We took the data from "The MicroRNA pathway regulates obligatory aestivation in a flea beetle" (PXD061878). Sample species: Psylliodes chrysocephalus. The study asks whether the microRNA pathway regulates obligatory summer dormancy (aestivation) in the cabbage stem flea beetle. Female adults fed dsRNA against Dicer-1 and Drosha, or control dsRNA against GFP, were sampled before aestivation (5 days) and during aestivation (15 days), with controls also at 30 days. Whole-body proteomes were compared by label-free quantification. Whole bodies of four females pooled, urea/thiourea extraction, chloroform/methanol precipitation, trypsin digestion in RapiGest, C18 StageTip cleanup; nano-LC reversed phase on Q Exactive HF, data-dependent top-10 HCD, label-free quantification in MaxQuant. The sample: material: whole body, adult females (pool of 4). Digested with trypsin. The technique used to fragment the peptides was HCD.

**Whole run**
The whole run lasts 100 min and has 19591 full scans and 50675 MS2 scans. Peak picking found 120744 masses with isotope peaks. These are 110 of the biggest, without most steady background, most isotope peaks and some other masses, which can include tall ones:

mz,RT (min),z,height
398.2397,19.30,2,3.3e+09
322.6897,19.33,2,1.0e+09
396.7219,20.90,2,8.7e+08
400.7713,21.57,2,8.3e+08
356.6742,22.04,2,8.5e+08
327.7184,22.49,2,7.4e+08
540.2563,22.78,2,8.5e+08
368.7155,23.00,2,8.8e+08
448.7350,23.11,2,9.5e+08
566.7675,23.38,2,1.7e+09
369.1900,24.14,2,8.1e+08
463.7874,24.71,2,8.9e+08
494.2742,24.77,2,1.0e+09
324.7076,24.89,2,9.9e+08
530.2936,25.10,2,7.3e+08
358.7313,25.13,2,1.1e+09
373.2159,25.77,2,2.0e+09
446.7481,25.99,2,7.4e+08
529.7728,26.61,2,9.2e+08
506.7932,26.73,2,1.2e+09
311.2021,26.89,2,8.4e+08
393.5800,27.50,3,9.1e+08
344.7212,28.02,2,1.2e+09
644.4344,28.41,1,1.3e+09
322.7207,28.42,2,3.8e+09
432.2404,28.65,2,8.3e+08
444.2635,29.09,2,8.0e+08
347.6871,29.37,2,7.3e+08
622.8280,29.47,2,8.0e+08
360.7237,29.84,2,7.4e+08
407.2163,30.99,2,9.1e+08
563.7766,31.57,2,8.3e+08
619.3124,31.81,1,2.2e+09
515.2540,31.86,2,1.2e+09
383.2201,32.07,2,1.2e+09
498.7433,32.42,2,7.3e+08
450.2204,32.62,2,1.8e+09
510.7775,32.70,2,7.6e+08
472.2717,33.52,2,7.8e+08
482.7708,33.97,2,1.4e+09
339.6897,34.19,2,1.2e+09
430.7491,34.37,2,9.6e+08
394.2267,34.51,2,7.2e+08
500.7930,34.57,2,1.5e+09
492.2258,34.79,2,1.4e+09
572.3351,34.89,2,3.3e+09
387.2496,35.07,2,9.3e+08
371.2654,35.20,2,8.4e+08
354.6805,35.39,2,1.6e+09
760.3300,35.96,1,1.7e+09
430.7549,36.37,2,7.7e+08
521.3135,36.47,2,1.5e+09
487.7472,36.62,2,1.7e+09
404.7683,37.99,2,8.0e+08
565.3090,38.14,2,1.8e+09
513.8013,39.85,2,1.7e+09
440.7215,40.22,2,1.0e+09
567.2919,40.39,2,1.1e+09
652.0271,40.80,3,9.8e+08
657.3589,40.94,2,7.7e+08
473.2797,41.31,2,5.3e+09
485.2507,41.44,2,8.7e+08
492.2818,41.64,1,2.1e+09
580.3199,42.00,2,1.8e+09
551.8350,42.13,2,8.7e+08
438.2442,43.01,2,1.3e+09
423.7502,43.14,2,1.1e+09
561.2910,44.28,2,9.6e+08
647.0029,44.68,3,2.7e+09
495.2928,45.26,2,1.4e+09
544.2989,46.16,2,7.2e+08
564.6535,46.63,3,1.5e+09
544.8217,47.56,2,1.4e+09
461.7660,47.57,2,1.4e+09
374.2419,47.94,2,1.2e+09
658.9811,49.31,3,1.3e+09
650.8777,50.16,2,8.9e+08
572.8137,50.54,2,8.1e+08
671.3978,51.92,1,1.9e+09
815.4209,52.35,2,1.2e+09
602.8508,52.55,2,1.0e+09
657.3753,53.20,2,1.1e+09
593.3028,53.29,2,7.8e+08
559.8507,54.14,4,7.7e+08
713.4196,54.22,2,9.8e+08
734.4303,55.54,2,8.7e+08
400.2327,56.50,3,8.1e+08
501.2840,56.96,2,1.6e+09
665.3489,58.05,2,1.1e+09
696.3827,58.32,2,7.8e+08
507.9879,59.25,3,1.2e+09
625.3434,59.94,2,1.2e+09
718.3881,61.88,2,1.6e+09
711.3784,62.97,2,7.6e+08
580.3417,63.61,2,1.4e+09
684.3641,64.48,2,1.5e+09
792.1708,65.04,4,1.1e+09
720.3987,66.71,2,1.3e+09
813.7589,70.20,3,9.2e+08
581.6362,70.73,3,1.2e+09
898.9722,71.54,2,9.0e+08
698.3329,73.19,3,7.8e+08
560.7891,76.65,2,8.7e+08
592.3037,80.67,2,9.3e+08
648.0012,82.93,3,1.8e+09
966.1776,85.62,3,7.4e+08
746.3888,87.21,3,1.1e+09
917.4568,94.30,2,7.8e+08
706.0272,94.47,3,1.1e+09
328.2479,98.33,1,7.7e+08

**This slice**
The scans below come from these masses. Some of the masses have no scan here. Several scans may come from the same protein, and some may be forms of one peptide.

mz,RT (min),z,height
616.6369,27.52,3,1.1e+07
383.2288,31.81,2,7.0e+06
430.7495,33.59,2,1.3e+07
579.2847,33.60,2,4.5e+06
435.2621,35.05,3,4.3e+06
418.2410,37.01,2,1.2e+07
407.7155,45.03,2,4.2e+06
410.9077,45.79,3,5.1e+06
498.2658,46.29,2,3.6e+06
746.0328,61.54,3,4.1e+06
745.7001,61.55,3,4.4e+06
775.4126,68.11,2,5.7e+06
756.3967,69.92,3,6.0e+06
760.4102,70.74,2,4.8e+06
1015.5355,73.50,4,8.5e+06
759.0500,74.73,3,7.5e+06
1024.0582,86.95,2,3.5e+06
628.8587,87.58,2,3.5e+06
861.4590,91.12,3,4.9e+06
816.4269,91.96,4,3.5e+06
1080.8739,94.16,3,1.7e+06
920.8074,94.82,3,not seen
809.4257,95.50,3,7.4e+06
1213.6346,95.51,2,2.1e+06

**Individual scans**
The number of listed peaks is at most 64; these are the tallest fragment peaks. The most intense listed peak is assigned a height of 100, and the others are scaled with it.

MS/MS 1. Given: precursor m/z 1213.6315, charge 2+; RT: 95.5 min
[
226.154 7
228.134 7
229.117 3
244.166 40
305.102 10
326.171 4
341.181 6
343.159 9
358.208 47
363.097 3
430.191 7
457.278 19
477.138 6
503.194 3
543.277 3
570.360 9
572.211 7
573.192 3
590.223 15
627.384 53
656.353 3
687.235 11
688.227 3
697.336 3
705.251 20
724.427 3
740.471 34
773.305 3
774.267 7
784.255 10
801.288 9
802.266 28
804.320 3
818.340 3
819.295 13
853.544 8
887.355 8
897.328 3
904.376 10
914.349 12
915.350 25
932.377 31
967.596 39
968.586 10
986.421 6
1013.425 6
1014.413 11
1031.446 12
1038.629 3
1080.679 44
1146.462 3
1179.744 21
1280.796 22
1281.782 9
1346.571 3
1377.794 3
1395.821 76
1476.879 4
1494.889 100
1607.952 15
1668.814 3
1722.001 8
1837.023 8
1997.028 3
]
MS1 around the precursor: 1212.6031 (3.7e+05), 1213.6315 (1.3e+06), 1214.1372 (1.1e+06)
Putative peptide: GGLDSC[Carbamidomethyl]DNIVDTVINILGLVNPK
Chance of being right: 99%
Interpreted peaks: 1494.889 y14, 1395.821 y13, 627.384 y6, 358.208 y3, 1080.679 y10, 244.166 y2, 967.596 y9, 740.471 y7, 932.377 b9, 802.266 b8-NH3, 915.350 b9-NH3, 1280.796 y12, 1179.744 y11, 705.251 b7, 457.278 y4, 1607.952 y15, 590.223 b6, 819.295 b8, 1031.446 b10, 1014.413 b10-NH3, 687.235 b7-H2O, 904.376 a9, 343.159 b4, 801.288 b8-H2O, 570.360 y5, 853.544 y8, 1837.023 y17, 1722.001 y16, 228.134 b3, 572.211 b6-H2O, 430.191 b5, 226.154 y2-H2O, 1013.425 b10-H2O, 341.181 y3-NH3, 477.138 SC[Carbamidomethyl]DN internal, 1476.879 y14-H2O, 1146.462 b11, 1377.794 y13-H2O, 1668.814 b16-H2O, 229.117 LD internal, 1346.571 b13, 363.097 DSC[Carbamidomethyl] internal, 503.194 C[Carbamidomethyl]DNI internal

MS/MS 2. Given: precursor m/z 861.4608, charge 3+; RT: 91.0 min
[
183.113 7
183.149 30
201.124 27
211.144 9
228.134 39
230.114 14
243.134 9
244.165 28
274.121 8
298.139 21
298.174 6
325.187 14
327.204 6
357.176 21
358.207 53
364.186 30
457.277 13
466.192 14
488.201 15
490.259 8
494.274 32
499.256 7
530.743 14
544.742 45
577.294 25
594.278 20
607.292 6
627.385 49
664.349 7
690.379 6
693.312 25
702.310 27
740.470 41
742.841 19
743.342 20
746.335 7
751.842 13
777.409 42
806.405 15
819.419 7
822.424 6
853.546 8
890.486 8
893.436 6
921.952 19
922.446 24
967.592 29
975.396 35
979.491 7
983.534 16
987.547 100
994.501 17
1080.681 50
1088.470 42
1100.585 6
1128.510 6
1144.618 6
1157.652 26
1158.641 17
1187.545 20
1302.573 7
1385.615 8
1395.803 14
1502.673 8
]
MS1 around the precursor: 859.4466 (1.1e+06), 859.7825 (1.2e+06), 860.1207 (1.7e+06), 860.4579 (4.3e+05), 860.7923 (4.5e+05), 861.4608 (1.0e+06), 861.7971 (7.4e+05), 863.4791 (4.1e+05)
Relative to scan 1, the neutral mass is about 156.11 Da heavier. The peaks in common include scan 1's y3, y4, y6, y7, y8, y9, y10 and y13. Shifted by that mass: scan 1's b6 to 746.335 (b7 here), b8 to 975.396 (b9 here), b9 to 1088.470 (b10 here), b10 to 1187.545 (b11 here), b11 to 1302.573 (b12 here).
Putative peptide: RGGLDSC[Carbamidomethyl]DNIVDTVINILGLVNPK
Chance of being right: 99%
Interpreted peaks: 358.207 y3, 1080.681 y10, 627.385 y6, 544.742 b10++, 1088.470 b10, 740.470 y7, 228.134 NI internal, 975.396 b9, 967.592 y9, 244.165 y2, 702.310 b13++, 201.124 TV internal, 693.312 b13-H2O++, 922.446 b17++ isotope, 1187.545 b11, 594.278 b11++, 743.342 b14-NH3++, 742.841 b14-H2O++, 921.952 b17++, 488.201 b9++, 1395.803 y13, 751.842 b14++, 457.277 y4, 1502.673 b14, 853.546 y8, 1385.615 b13-H2O, 1302.573 b12, 499.256 b5, 746.335 b7, 183.113 TV-H2O internal, 327.204 NIV internal

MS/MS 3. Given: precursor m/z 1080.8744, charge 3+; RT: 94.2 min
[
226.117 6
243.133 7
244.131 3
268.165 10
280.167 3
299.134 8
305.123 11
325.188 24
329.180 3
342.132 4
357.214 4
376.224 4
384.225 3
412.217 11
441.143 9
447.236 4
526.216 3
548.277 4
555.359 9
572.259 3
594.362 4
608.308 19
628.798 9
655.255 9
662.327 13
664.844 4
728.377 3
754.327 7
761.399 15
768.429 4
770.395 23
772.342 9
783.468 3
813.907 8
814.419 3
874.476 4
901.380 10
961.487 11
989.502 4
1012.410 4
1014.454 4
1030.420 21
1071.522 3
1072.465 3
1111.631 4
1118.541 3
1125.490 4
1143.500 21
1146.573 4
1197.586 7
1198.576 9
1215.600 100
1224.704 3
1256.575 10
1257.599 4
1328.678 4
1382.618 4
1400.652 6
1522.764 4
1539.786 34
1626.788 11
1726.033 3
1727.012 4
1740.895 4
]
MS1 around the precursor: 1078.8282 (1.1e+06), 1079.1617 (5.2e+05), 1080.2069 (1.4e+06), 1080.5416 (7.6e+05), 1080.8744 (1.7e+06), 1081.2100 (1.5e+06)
Putative peptide: ELADDEVEEIISGVLSPNIPEDIVNTNWK via the M+2 peak
Chance of being right: 99%
Interpreted peaks: 1215.600 y10, 1539.786 y13, 325.188 PNI internal, 770.395 y13++, 1143.500 b10, 1030.420 b9, 608.308 y10++, 761.399 y6, 662.327 y5, 1626.788 y14, 412.217 LSPN internal, 901.380 b8, 1256.575 b11, 655.255 b6-H2O, 1198.576 y10-NH3, 772.342 b7, 299.134 SPN internal, 813.907 y14++, 1197.586 y10-H2O, 243.133 b2, 754.327 b7-H2O, 1400.652 b13, 226.117 SGV-H2O internal, 989.502 y8, 1012.410 b9-H2O, 1522.764 y13-NH3, 1328.678 y11, 1382.618 b13-H2O, 447.236 y3, 1125.490 b10-H2O, 664.844 y11++, 357.214 ISGV internal, 874.476 y7, 548.277 y4, 526.216 b5-H2O, 1118.541 y9, 244.131 SGV internal

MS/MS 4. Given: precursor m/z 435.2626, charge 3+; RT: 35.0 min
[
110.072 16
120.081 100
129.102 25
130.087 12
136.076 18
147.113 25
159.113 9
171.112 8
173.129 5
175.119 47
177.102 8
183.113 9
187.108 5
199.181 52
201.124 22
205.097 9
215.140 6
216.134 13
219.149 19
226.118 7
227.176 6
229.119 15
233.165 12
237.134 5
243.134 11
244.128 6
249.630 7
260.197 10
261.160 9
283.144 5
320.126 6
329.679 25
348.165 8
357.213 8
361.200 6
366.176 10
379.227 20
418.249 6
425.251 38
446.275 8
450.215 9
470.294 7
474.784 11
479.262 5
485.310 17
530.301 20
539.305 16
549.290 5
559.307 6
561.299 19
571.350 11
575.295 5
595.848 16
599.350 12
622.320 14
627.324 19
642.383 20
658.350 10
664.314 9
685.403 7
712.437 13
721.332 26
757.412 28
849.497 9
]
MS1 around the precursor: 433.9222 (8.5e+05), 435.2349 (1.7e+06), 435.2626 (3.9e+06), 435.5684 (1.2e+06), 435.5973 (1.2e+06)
Putative peptide: LIEVHLNPQLK
Chance of being right: 99%
Interpreted peaks: 199.181 a2, 425.251 y7++, 147.113 y1, 129.102 y1-H2O, 530.301 y9-H2O++, 485.310 y4, 595.848 y10++, 110.072 immonium H, 539.305 y9++, 712.437 y6, 599.350 y5, 130.087 y1-NH3, 474.784 y8++, 260.197 y2, 366.176 EVH internal, 849.497 y7, 348.165 EVH-H2O internal, 227.176 b2, 479.262 IEVH internal

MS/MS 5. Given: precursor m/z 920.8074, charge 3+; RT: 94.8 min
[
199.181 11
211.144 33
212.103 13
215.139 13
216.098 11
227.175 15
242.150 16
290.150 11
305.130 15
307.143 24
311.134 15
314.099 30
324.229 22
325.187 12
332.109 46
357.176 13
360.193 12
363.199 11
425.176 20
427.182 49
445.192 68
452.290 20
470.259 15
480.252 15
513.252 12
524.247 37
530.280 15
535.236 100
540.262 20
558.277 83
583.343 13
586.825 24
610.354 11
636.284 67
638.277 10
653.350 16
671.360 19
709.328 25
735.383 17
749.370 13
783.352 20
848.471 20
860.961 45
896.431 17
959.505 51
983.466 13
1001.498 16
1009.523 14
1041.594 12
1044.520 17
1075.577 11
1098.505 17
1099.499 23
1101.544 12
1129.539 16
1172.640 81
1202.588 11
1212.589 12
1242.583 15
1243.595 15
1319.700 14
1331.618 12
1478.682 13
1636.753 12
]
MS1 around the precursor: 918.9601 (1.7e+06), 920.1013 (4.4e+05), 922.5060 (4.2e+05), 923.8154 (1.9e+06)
Putative peptide: DDTLLIPLIQSAFEDQPLITPMC[Carbamidomethyl]K via the M+2 peak
Chance of being right: 99%
Interpreted peaks: 535.236 y4, 558.277 b5, 445.192 b4, 636.284 y5, 959.505 y8, 427.182 b4-H2O, 332.109 b3, 211.144 IP internal, 314.099 b3-H2O, 307.143 y2, 324.229 LIP internal, 540.262 b5-H2O, 671.360 b6, 1044.520 y18++, 242.150 IQ internal, 653.350 b6-H2O, 530.280 a5, 227.175 LL internal, 480.252 y8++, 215.139 TL internal, 749.370 y6, 1478.682 y12, 1636.753 y14, 1331.618 y11, 610.354 PLIQSA internal, 199.181 LL-CO internal, 216.098 QS internal, 1202.588 y10

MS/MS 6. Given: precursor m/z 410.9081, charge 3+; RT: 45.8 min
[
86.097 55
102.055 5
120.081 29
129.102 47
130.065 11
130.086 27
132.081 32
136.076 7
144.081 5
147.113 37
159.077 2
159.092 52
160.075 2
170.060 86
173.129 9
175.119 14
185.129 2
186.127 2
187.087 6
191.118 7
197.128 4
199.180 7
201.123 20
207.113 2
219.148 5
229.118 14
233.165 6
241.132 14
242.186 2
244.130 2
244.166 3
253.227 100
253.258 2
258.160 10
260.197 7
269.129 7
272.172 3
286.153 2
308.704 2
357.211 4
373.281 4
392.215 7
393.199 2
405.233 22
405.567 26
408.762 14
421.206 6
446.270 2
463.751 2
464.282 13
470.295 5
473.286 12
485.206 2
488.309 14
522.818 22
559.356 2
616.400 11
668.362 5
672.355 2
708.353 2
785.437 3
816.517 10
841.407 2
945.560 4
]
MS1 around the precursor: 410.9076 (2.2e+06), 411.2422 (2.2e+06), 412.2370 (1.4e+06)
Putative peptide: WVESLKDIIK
Chance of being right: 99%
Interpreted peaks: 86.097 immonium L/I, 159.092 immonium W, 129.102 y1-H2O, 147.113 y1, 130.086 y1-NH3, 405.567 precursor-NH3+++ isotope, 522.818 y9++, 405.233 precursor-NH3+++, 408.762 y7++, 488.309 y4, 464.282 y8-H2O++, 473.286 y8++, 616.400 y5, 816.517 y7, 258.160 a2, 260.197 y2, 421.206 b7-NH3++, 102.055 immonium E, 470.295 y4-H2O, 373.281 y3, 357.211 LKD internal, 945.560 y8, 242.186 y2-H2O, 286.153 b2, 841.407 b7-NH3, 308.704 y5++

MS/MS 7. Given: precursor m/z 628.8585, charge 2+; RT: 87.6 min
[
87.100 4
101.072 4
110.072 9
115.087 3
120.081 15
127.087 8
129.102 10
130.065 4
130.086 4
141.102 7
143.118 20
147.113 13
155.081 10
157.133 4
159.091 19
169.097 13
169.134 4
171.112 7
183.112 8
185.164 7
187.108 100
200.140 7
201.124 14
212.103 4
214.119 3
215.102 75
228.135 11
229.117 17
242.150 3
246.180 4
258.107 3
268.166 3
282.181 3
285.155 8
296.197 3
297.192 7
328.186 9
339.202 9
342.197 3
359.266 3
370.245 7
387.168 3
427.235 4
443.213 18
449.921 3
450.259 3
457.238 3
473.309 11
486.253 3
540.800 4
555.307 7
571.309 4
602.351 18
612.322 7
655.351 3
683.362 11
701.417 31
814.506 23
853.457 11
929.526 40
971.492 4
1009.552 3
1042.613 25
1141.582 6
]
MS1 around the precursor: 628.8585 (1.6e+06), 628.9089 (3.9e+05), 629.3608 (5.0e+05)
Putative peptide: DVLDIVENLVK
Chance of being right: 99%
Interpreted peaks: 187.108 a2, 215.102 b2, 929.526 y8, 701.417 y6, 1042.613 y9, 814.506 y7, 602.351 y5, 443.213 b4, 229.117 LD internal, 201.124 LD-CO internal, 147.113 y1, 228.135 NL internal, 473.309 y4, 129.102 y1-H2O, 328.186 b3, 200.140 NL-CO internal, 130.086 y1-NH3, 246.180 y2, 359.266 y3

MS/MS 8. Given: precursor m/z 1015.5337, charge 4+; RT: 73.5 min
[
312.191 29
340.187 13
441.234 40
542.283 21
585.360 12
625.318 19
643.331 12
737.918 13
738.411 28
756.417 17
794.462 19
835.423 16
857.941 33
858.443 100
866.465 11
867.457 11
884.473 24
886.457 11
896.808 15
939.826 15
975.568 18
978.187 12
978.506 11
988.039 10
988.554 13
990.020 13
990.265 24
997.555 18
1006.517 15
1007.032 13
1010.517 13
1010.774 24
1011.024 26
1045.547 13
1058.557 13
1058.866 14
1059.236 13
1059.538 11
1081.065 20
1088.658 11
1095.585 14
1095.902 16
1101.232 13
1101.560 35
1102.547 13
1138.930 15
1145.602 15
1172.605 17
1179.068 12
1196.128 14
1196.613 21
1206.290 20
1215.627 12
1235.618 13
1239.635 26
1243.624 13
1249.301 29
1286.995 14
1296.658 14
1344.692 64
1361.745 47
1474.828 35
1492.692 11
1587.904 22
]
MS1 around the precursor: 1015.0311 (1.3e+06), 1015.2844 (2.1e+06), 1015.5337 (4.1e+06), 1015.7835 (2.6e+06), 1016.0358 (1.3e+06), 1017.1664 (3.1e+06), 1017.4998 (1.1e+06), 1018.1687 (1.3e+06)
Putative peptide: TPIETTIQIEDKPLSTEADC[Carbamidomethyl]NIIIGSELFSRPEVLK via the M+2 peak
Chance of being right: 99%
Interpreted peaks: 1344.692 y24++, 1361.745 y12, 441.234 b4, 1101.560 y29+++ isotope, 1474.828 y13, 1249.301 y33+++, 312.191 b3, 738.411 b7-H2O, 1011.024 precursor-NH3++++ isotope, 1239.635 y22++, 884.473 b8, 1010.774 precursor-NH3++++, 1587.904 y14, 542.283 b5, 1206.290 y32+++, 1081.065 y19++, 625.318 b6-H2O, 794.462 y14++, 997.555 b9, 975.568 y8, 1172.605 y31+++, 756.417 b7, 1138.930 y30+++, 1145.602 y20++, 896.808 y24+++, 1196.128 y21++, 1286.995 y34+++, 1101.232 y29+++, 737.918 y13++, 1058.557 y28+++, 1010.517 precursor-H2O++++, 340.187 PIE internal, 1235.618 b22++, 1045.547 y18++, 643.331 b6, 1179.068 b21++, 585.360 y5, 867.457 b8-NH3, 1088.658 y9, 866.465 b8-H2O, 988.039 y17++

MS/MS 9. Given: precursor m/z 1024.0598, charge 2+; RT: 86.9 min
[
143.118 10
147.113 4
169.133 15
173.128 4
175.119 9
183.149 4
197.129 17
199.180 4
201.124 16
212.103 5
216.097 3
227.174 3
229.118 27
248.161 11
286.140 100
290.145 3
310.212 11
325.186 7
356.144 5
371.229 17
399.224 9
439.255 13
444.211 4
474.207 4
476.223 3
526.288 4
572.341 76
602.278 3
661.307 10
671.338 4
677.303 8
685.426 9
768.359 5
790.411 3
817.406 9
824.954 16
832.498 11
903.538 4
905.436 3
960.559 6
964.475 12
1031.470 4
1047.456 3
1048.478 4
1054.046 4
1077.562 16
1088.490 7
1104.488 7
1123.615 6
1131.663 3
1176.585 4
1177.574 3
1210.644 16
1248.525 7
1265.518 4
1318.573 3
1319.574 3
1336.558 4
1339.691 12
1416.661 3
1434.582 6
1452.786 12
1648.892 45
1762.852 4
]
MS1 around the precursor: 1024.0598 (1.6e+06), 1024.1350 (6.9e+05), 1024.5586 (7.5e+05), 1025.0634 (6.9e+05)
Putative peptide: DLGIPVLESYQFIPNITK
Chance of being right: 99%
Interpreted peaks: 286.140 b3, 572.341 y5, 1648.892 y14, 229.118 b2, 197.129 PV internal, 371.229 a4, 1210.644 y10, 201.124 a2, 824.954 y14++, 169.133 PV-CO internal, 439.255 PVLE internal, 1452.786 y12, 1339.691 y11, 832.498 y7, 248.161 y2, 310.212 IPV internal, 685.426 y6, 399.224 b4, 325.186 IPN internal, 1123.615 y9, 960.559 y8, 212.103 PN internal, 526.288 PVLES internal, 147.113 y1

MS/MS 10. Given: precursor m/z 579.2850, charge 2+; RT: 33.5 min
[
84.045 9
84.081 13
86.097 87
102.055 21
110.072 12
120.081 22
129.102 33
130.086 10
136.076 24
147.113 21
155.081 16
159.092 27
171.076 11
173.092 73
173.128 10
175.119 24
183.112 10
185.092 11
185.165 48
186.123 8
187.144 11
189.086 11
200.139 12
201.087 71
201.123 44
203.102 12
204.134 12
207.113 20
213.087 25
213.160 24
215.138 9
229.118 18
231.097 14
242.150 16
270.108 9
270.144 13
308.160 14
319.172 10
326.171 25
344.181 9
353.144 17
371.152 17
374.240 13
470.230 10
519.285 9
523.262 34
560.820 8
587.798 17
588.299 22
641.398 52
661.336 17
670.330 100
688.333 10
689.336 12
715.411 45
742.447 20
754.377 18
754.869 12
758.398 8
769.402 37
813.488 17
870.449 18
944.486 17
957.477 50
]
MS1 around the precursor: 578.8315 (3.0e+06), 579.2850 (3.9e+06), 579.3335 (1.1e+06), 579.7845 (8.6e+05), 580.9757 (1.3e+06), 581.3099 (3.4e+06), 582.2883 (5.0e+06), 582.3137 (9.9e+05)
Putative peptide: AESTVFSNFR
Chance of being right: 99%
Interpreted peaks: 670.330 y5, 173.092 a2, 201.087 b2, 957.477 y8, 769.402 y6, 523.262 y4, 175.119 y1, 120.081 immonium F, 102.055 immonium E, 870.449 y7, 371.152 b4-H2O, 84.045 immonium E-H2O, 270.108 b3-H2O

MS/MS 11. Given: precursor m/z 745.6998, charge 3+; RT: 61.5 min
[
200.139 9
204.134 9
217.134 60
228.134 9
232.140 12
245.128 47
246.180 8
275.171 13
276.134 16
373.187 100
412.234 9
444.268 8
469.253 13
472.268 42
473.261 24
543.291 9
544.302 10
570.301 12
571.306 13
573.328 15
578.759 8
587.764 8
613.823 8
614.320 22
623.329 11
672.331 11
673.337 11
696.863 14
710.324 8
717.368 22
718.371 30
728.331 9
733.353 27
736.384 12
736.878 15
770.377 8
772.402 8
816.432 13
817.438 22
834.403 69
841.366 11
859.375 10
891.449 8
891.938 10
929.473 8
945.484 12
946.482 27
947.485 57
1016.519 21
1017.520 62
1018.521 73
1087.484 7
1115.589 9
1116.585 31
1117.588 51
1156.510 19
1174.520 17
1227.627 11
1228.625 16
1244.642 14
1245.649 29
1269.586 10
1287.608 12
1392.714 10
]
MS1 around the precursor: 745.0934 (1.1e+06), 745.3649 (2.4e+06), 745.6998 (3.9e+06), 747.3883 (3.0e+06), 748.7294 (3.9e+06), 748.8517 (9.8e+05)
Putative peptide: EASFHGVMLDSLITC[Carbamidomethyl]TPEVK via the M+1 peak
Chance of being right: 99%
Interpreted peaks: 834.403 y7, 947.485 y8, 733.353 y6, 1156.510 b11-H2O, 1174.520 b11, 573.328 y5, 1287.608 b12, 841.366 b8-H2O, 891.938 y16-NH3++, 859.375 b8, 1269.586 b12-H2O, 728.331 b7, 246.180 y2, 710.324 b7-H2O, 891.449 y16-H2O++, 929.473 y8-H2O, 578.759 b11-H2O++, 587.764 b11++, 1087.484 b10

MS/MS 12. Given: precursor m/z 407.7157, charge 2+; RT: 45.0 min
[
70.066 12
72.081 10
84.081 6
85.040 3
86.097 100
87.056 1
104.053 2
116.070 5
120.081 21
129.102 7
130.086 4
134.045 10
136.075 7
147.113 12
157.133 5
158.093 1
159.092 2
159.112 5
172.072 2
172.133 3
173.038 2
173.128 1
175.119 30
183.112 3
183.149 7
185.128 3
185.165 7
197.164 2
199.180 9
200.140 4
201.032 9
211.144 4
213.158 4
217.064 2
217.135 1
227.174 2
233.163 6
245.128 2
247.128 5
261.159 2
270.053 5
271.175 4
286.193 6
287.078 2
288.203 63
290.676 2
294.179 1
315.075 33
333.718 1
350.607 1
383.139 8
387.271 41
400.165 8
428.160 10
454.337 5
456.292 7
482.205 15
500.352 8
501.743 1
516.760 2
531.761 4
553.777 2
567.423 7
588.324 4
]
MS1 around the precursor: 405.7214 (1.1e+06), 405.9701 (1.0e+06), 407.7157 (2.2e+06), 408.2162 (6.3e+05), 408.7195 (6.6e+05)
Putative peptide: C[Pyro-carbamidomethyl]GNLVIR
Chance of being right: 60%
Alternatives: another sequence or form [40%]
Interpreted peaks: 86.097 immonium L/I, 288.203 y2, 387.271 y3, 315.075 b3, 175.119 y1, 72.081 immonium V, 428.160 b4, 201.032 b2, 400.165 a4, 500.352 y4, 185.165 LV-CO internal, 271.175 y2-NH3, 213.158 LV internal, 173.038 a2, 172.072 GN internal, 287.078 a3, 87.056 immonium N, 158.093 y1-NH3

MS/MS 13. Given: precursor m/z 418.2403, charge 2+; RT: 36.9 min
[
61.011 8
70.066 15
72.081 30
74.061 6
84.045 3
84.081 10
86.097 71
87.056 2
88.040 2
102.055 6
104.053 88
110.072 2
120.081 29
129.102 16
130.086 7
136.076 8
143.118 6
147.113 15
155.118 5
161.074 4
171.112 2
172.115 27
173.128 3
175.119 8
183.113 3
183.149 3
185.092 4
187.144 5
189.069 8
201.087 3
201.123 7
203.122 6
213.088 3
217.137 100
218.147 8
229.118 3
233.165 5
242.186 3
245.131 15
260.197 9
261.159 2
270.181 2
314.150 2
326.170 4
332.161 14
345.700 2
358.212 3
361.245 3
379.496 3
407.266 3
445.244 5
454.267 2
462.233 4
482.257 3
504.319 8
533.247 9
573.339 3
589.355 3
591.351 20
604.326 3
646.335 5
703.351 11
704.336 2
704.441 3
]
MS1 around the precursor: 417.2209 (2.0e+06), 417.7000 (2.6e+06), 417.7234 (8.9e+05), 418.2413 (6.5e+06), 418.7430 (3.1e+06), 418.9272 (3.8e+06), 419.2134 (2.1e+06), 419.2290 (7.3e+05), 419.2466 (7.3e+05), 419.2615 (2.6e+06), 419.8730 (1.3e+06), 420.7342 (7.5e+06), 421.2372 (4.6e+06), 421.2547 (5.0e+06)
Putative peptide: MISPFIK
Chance of being right: 99%
Interpreted peaks: 217.137 a2, 104.053 immonium M, 86.097 immonium L/I, 120.081 immonium F, 591.351 y5, 129.102 y1-H2O, 147.113 y1, 70.066 immonium P, 245.131 b2, 332.161 b3, 84.081 immonium K-NH3, 260.197 y2, 504.319 y4, 130.086 y1-NH3, 201.123 IS internal, 233.165 FI-CO internal, 445.244 ISPF internal, 185.092 SP internal, 242.186 y2-H2O, 407.266 y3, 183.113 IS-H2O internal, 573.339 y5-H2O, 704.441 y6, 173.128 IS-CO internal, 358.212 PFI internal, 314.150 b3-H2O, 261.159 FI internal

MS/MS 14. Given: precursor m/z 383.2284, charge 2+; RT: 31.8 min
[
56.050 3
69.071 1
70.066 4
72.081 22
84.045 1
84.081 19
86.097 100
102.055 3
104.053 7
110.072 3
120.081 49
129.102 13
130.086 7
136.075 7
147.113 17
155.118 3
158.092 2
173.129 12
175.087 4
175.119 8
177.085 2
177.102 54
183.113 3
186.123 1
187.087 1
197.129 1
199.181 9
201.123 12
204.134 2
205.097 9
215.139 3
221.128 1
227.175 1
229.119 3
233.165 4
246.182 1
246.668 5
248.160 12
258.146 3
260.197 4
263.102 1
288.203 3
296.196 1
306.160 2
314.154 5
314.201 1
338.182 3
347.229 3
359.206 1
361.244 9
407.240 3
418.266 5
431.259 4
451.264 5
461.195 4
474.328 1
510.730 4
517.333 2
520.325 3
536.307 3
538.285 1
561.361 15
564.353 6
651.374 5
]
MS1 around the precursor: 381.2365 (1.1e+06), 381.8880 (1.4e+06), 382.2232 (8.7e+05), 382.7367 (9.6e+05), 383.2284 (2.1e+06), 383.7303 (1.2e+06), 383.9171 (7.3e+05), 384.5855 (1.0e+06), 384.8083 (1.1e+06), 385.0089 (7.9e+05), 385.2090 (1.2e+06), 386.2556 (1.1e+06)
Putative peptide: GFSILTK
Chance of being right: 85%
Alternatives: another sequence or form [15%]
Interpreted peaks: 86.097 immonium L/I, 177.102 a2, 120.081 immonium F, 84.081 immonium K-NH3, 147.113 y1, 561.361 y5, 129.102 y1-H2O, 173.129 SI-CO internal, 248.160 y2, 201.123 SI internal, 361.244 y3, 205.097 b2, 199.181 IL-CO internal, 130.086 y1-NH3, 183.113 SI-H2O internal, 215.139 LT internal, 474.328 y4, 227.175 IL internal, 197.129 LT-H2O internal, 187.087 b2-H2O
Likely also present: VVHAILVASLK/3 at m/z 383.92, with 260.197 y2, 347.229 y3, 407.240 b4, 418.266 y4, 517.333 y5, 520.325 b5

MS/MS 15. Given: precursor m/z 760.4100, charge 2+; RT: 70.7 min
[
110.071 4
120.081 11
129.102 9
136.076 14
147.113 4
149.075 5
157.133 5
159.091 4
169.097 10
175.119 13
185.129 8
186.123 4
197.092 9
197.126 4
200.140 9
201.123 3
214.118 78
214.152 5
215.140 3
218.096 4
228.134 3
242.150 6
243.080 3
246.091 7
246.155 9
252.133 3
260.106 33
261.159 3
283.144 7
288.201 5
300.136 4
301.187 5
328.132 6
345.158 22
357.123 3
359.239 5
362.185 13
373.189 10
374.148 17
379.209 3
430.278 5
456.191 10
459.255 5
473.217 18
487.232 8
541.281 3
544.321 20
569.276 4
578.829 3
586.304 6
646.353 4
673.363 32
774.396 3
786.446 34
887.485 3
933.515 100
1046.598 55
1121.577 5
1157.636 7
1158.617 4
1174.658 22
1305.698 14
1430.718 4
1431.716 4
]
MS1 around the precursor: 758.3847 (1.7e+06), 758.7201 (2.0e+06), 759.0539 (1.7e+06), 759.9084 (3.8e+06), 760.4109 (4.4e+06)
Putative peptide: VNMQIFLENALAR via the M+1 peak
Chance of being right: 99%
Interpreted peaks: 933.515 y8, 214.118 b2, 1046.598 y9, 786.446 y7, 260.106 MQ internal, 673.363 y6, 345.158 b3, 1174.658 y10, 544.321 y5, 473.217 b4, 374.148 NMQ internal, 1305.698 y11, 175.119 y1, 120.081 immonium F, 456.191 b4-NH3, 373.189 MQI internal, 246.155 y2, 197.092 b2-NH3, 185.129 AL internal, 487.232 NMQI internal, 246.091 NM internal, 1157.636 y10-NH3, 328.132 b3-NH3, 586.304 b5, 242.150 QI internal, 157.133 AL-CO internal, 359.239 y3, 430.278 y4, 569.276 b5-NH3, 218.096 NM-CO internal, 186.123 a2, 261.159 IF internal, 578.829 y10-H2O++

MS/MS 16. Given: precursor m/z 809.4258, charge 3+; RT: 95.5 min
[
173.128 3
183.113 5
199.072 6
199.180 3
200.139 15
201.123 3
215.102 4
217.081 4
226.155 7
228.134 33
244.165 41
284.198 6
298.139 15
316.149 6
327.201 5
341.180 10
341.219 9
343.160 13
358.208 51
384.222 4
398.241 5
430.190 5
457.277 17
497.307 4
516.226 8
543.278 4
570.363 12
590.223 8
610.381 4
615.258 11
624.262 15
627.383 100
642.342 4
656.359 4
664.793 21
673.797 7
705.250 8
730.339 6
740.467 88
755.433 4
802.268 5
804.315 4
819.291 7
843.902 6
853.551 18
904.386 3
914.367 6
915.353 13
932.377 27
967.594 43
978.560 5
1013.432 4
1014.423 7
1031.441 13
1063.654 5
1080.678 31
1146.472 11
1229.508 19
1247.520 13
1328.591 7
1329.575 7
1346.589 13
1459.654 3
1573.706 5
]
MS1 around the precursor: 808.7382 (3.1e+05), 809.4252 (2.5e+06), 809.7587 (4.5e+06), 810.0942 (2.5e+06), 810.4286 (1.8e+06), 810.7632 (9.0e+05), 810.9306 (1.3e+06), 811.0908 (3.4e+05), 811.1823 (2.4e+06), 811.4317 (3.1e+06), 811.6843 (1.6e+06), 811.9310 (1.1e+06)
The same neutral mass as scan 1, in a different charge state and at about the same time. Recurring here: scan 1's y3, y4, y5, y6, y7, y8, y9 and y10.
Putative peptide: GGLDSC[Carbamidomethyl]DNIVDTVINILGLVNPK
Chance of being right: 99%
Interpreted peaks: 627.383 y6, 740.467 y7, 358.208 y3, 967.594 y9, 244.165 y2, 228.134 b3, 1080.678 y10, 932.377 b9, 1229.508 b12-H2O, 853.551 y8, 457.277 y4, 298.139 LDS-H2O internal, 200.139 a3, 1031.441 b10, 1247.520 b12, 343.160 b4, 915.353 b9-NH3, 1346.589 b13, 570.363 y5, 1146.472 b11, 341.180 y3-NH3, 341.219 INI internal, 705.250 b7, 590.223 b6, 819.291 b8, 226.155 y2-H2O, 1014.423 b10-NH3, 199.072 DT-H2O internal, 316.149 LDS internal, 914.367 b9-H2O, 284.198 ILG internal, 398.241 NILG internal, 802.268 b8-NH3, 327.201 NIV internal, 430.190 b5, 183.113 TV-H2O internal, 1063.654 y10-NH3, 1573.706 b15, 217.081 DT internal, 215.102 VD internal, 384.222 GLVN internal, 1013.432 b10-H2O, 904.386 a9, 173.128 TV-CO internal, 201.123 TV internal

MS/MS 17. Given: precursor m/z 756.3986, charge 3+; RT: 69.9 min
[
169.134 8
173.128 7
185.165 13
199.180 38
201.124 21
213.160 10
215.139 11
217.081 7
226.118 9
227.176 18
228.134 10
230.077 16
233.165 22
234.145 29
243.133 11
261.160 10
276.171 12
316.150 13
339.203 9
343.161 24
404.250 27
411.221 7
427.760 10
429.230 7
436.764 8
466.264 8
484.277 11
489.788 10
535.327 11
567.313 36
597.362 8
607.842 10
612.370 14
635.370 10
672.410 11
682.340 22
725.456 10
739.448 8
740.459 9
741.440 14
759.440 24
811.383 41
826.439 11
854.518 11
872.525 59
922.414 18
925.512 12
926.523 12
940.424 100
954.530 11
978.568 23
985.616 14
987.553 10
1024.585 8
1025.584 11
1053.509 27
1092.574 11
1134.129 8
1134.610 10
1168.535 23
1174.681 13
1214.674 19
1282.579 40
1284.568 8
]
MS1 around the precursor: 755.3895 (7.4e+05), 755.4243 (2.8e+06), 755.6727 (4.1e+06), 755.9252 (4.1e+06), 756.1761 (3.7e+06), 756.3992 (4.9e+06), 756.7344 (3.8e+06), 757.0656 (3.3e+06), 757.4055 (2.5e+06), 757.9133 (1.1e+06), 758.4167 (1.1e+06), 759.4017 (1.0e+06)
Putative peptide: LFKPSVSLINDIEEDYGLSK
Chance of being right: 99%
Interpreted peaks: 940.424 y8, 872.525 b8, 811.383 y7, 1282.579 y11, 199.180 LI-CO internal, 567.313 y5, 234.145 y2, 404.250 y4, 1053.509 y9, 343.161 IND internal, 759.440 b7, 1168.535 y10, 233.165 a2, 682.340 y6, 201.124 SL internal, 1214.674 b11, 227.176 LI internal, 922.414 y8-H2O, 230.077 ND internal, 985.616 b9, 276.171 FK internal, 672.410 b6, 215.139 IE-CO internal, 243.133 IE internal, 854.518 b8-H2O, 484.277 PSVSL internal, 228.134 IN internal, 607.842 b11++, 261.160 b2, 427.760 b8-H2O++, 597.362 PSVSLI internal, 436.764 b8++, 173.128 SL-CO internal

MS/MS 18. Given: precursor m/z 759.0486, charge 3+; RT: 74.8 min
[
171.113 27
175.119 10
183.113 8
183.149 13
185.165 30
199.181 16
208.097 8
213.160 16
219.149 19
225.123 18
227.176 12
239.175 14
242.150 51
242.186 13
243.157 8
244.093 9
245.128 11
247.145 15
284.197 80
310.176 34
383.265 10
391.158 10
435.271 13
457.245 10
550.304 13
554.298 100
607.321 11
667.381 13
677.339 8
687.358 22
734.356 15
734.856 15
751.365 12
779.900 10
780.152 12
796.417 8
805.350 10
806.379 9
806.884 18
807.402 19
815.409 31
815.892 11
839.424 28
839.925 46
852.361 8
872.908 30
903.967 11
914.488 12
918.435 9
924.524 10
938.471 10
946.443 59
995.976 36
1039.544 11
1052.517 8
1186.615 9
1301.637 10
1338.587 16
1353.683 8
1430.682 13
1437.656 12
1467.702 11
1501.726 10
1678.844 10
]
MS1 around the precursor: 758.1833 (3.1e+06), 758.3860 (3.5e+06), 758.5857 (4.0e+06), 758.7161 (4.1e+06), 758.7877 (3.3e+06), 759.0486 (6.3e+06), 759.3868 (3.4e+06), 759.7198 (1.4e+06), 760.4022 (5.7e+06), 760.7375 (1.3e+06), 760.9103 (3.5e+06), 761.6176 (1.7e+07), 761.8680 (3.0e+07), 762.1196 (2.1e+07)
Putative peptide: GLIVFDQAEDFDKEIPFYK via the M+1 peak
Chance of being right: 99%
Interpreted peaks: 554.298 y4, 284.197 b3, 946.443 y15++, 995.976 y16++, 310.176 y2, 185.165 IV-CO internal, 872.908 y14++, 171.113 b2, 219.149 VF-CO internal, 806.884 y13-NH3++, 213.160 IV internal, 199.181 LI-CO internal, 247.145 VF internal, 667.381 y5, 1430.682 y11, 227.176 LI internal, 751.365 y12++, 245.128 PF internal, 1039.544 y8, 1301.637 y10, 457.245 y3, 383.265 b4, 1501.726 y12, 924.524 y7, 1186.615 y9, 244.093 DQ internal, 1052.517 y17++, 796.417 y6

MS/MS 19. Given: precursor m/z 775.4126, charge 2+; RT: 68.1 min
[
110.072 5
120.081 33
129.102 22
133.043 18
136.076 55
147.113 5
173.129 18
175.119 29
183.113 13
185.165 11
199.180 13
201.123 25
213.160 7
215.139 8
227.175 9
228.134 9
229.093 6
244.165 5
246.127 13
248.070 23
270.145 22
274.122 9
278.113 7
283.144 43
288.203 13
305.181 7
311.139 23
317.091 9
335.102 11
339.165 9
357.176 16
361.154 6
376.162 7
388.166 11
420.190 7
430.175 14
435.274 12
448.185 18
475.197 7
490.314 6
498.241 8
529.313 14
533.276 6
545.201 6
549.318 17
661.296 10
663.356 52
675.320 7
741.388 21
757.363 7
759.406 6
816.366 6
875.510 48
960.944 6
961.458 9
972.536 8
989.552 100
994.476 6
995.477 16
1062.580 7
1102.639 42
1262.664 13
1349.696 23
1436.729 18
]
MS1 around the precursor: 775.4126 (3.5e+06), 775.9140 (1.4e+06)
Putative peptide: ISSC[Carbamidomethyl]LNVLNNFLR
Chance of being right: 99%
Interpreted peaks: 989.552 y8, 663.356 y5, 875.510 y7, 1102.639 y9, 120.081 immonium F, 175.119 y1, 201.123 b2, 248.070 SC[Carbamidomethyl] internal, 1349.696 y11, 270.145 b3-H2O, 448.185 b4, 133.043 immonium C(cam), 1436.729 y12, 173.129 a2, 549.318 y4, 430.175 b4-H2O, 1262.664 y10, 288.203 y2, 183.113 b2-H2O, 246.127 C[Carbamidomethyl]L-CO internal, 435.274 y3, 335.102 SSC[Carbamidomethyl] internal, 185.165 VL-CO internal, 388.166 C[Carbamidomethyl]LN internal, 274.122 C[Carbamidomethyl]L internal, 317.091 SSC[Carbamidomethyl]-H2O internal, 228.134 LN internal, 972.536 y8-NH3, 376.162 NNF internal, 420.190 a4, 675.320 b6, 757.363 b7-NH3, 475.197 SC[Carbamidomethyl]LN internal, 213.160 VL internal, 229.093 NN internal, 361.154 SC[Carbamidomethyl]L internal, 759.406 y6-NH3

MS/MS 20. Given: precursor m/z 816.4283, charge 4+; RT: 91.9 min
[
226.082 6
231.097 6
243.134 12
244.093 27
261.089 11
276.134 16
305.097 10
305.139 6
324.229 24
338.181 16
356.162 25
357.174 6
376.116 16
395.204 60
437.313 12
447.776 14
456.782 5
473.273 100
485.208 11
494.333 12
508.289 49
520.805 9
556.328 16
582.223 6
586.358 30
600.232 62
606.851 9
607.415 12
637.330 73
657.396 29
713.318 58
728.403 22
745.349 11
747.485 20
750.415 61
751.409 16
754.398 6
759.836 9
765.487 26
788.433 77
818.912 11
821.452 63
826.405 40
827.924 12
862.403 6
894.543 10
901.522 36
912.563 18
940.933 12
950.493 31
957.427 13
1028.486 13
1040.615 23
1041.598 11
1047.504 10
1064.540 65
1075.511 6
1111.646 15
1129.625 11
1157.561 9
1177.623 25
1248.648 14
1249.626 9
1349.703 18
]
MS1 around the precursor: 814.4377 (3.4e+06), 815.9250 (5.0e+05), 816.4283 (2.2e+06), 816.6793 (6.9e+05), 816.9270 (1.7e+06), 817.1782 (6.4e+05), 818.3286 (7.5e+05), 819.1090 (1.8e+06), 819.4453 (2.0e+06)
Putative peptide: IPIIGLGTFQATNESELETALNEALEIGYR
Chance of being right: 99%
Interpreted peaks: 637.330 y5, 1064.540 y9, 821.452 y7, 750.415 y6, 395.204 y3, 508.289 y4, 950.493 y8, 244.093 NE internal, 765.487 b8, 1177.623 y10, 324.229 b3, 1040.615 b10, 747.485 b8-H2O, 912.563 b9, 1349.703 y12, 338.181 y2, 276.134 FQ internal, 1111.646 b11, 1248.648 y11, 494.333 b5, 243.134 EL internal, 607.415 b6, 437.313 b4, 1047.504 y9-NH3, 894.543 b9-H2O, 231.097 ET internal, 357.174 LNE internal, 226.082 NE-H2O internal

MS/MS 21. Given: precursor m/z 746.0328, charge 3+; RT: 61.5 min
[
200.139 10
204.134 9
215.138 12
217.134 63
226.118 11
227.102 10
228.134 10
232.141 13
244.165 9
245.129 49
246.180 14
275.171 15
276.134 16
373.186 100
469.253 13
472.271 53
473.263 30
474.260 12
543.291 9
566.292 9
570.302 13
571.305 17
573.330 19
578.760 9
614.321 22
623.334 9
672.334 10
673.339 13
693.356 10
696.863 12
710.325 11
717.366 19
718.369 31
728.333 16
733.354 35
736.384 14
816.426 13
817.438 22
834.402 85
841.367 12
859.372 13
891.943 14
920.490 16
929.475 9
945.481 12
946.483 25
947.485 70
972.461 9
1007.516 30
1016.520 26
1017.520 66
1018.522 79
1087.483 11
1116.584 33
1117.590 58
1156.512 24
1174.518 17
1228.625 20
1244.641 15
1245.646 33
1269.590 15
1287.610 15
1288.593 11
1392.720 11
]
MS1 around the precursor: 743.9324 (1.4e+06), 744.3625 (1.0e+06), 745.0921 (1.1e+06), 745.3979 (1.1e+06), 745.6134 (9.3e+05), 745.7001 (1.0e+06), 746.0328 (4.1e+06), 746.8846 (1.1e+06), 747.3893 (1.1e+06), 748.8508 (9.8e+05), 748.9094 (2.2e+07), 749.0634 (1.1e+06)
Putative peptide: EASFHGVMLDSLITC[Carbamidomethyl]TPEVK via the M+2 peak
Chance of being right: 99%
Interpreted peaks: 834.402 y7, 947.485 y8, 1017.520 y18++, 472.271 y4, 733.354 y6, 1156.512 b11-H2O, 573.330 y5, 1174.518 b11, 728.333 b7, 1287.610 b12, 1269.590 b12-H2O, 891.943 y16-NH3++, 246.180 y2, 859.372 b8, 841.367 b8-H2O, 710.325 b7-H2O, 1087.483 b10, 578.760 b11-H2O++, 929.475 y8-H2O, 972.461 b9

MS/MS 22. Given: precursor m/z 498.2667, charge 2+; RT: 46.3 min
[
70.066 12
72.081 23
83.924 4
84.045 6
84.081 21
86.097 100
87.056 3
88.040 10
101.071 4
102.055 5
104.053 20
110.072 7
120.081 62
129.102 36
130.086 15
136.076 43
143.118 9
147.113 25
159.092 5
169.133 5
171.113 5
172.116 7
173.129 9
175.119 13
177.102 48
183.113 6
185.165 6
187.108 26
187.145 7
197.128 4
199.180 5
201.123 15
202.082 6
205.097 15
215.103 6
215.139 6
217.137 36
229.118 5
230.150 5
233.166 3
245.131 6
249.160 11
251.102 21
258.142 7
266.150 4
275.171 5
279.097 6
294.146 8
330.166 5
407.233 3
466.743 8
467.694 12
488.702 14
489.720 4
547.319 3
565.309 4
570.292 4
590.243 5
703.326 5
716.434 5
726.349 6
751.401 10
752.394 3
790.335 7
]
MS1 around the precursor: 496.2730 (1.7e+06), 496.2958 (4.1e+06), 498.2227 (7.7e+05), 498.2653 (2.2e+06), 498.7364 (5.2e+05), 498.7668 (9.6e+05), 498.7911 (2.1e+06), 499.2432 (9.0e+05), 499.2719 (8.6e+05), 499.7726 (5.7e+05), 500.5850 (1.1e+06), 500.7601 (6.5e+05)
Putative peptide: MLTDIFQK
Chance of being right: 90%
Interpreted peaks: 86.097 immonium L/I, 120.081 immonium F, 217.137 a2, 129.102 y1-H2O, 147.113 y1, 84.081 immonium K-NH3, 104.053 immonium M, 130.086 y1-NH3, 88.040 immonium D, 751.401 y6, 258.142 y2-NH3, 84.045 immonium Q-NH3, 245.131 b2, 275.171 y2, 330.166 LTD internal, 101.071 immonium Q

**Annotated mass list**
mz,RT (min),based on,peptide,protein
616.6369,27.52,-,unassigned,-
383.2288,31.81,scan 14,GFSILTK,Uncharacterized protein (A0A9P0G6K5)
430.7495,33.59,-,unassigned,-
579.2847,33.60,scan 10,AESTVFSNFR,Uncharacterized protein (A0A9P0G6K5)
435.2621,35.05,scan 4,LIEVHLNPQLK,Uncharacterized protein (A0A9P0G6K5)
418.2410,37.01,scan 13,MISPFIK,Uncharacterized protein (A0A9P0G6K5)
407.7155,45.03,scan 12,C[Pyro-carbamidomethyl]GNLVIR (uncertain),"Uncharacterized protein (A0A9P0G6K5), if the peptide is right"
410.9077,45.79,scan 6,WVESLKDIIK,Uncharacterized protein (A0A9P0G6K5)
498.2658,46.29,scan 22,MLTDIFQK,TOG domain-containing protein (A0A9P0CDB2)
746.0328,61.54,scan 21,EASFHGVMLDSLITC[Carbamidomethyl]TPEVK via the M+2 peak,Uncharacterized protein (A0A9P0G6K5)
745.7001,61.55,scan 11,EASFHGVMLDSLITC[Carbamidomethyl]TPEVK via the M+1 peak,Uncharacterized protein (A0A9P0G6K5)
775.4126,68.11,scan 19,ISSC[Carbamidomethyl]LNVLNNFLR,Uncharacterized protein (A0A9P0G6K5)
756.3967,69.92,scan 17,LFKPSVSLINDIEEDYGLSK,Uncharacterized protein (A0A9P0G6K5)
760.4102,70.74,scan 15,VNMQIFLENALAR via the M+1 peak,Uncharacterized protein (A0A9P0G6K5)
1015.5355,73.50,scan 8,TPIETTIQIEDKPLSTEADC[Carbamidomethyl]NIIIGSELFSRPEVLK via the M+2 peak,Uncharacterized protein (A0A9P0G6K5)
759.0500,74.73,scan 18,GLIVFDQAEDFDKEIPFYK via the M+1 peak,Uncharacterized protein (A0A9P0G6K5)
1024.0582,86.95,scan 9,DLGIPVLESYQFIPNITK,Uncharacterized protein (A0A9P0G6K5)
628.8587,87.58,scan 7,DVLDIVENLVK,TOG domain-containing protein (A0A9P0CDB2)
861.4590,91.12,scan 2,RGGLDSC[Carbamidomethyl]DNIVDTVINILGLVNPK,Uncharacterized protein (A0A9P0G6K5)
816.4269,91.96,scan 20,IPIIGLGTFQATNESELETALNEALEIGYR,a variant or close relative of NADP-dependent oxidoreductase domain-containing protein (A0A9P0G625)
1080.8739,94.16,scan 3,ELADDEVEEIISGVLSPNIPEDIVNTNWK via the M+2 peak,TOG domain-containing protein (A0A9P0CDB2)
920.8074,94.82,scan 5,DDTLLIPLIQSAFEDQPLITPMC[Carbamidomethyl]K via the M+2 peak,Uncharacterized protein (A0A9P0G6K5)
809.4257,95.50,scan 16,GGLDSC[Carbamidomethyl]DNIVDTVINILGLVNPK,Uncharacterized protein (A0A9P0G6K5)
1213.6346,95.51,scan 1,GGLDSC[Carbamidomethyl]DNIVDTVINILGLVNPK,Uncharacterized protein (A0A9P0G6K5)

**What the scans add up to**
- Scans 1, 2, 4, 5, 6, 8, 9, 10, 11, 13, 14, 15, 16, 17, 18, 19 and 21: 15 peptides of Uncharacterized protein (PSYICH_LOCUS366, A0A9P0G6K5). These scans cover residues 504-510, 663-672, 801-807, 1077-1094, 1103-1115, 1129-1152, 1157-1192, 1261-1270, 1307-1325, 1618-1637, 1915-1927, 1943-1966, 2047-2057 and 2260-2279 of its 2318 residues. Scan 12 may belong here too.
- Scans 3, 7 and 22: 3 peptides of TOG domain-containing protein (PSYICH_LOCUS273, A0A9P0CDB2). These scans cover residues 298-308, 569-597 and 1825-1832 of its 1942 residues.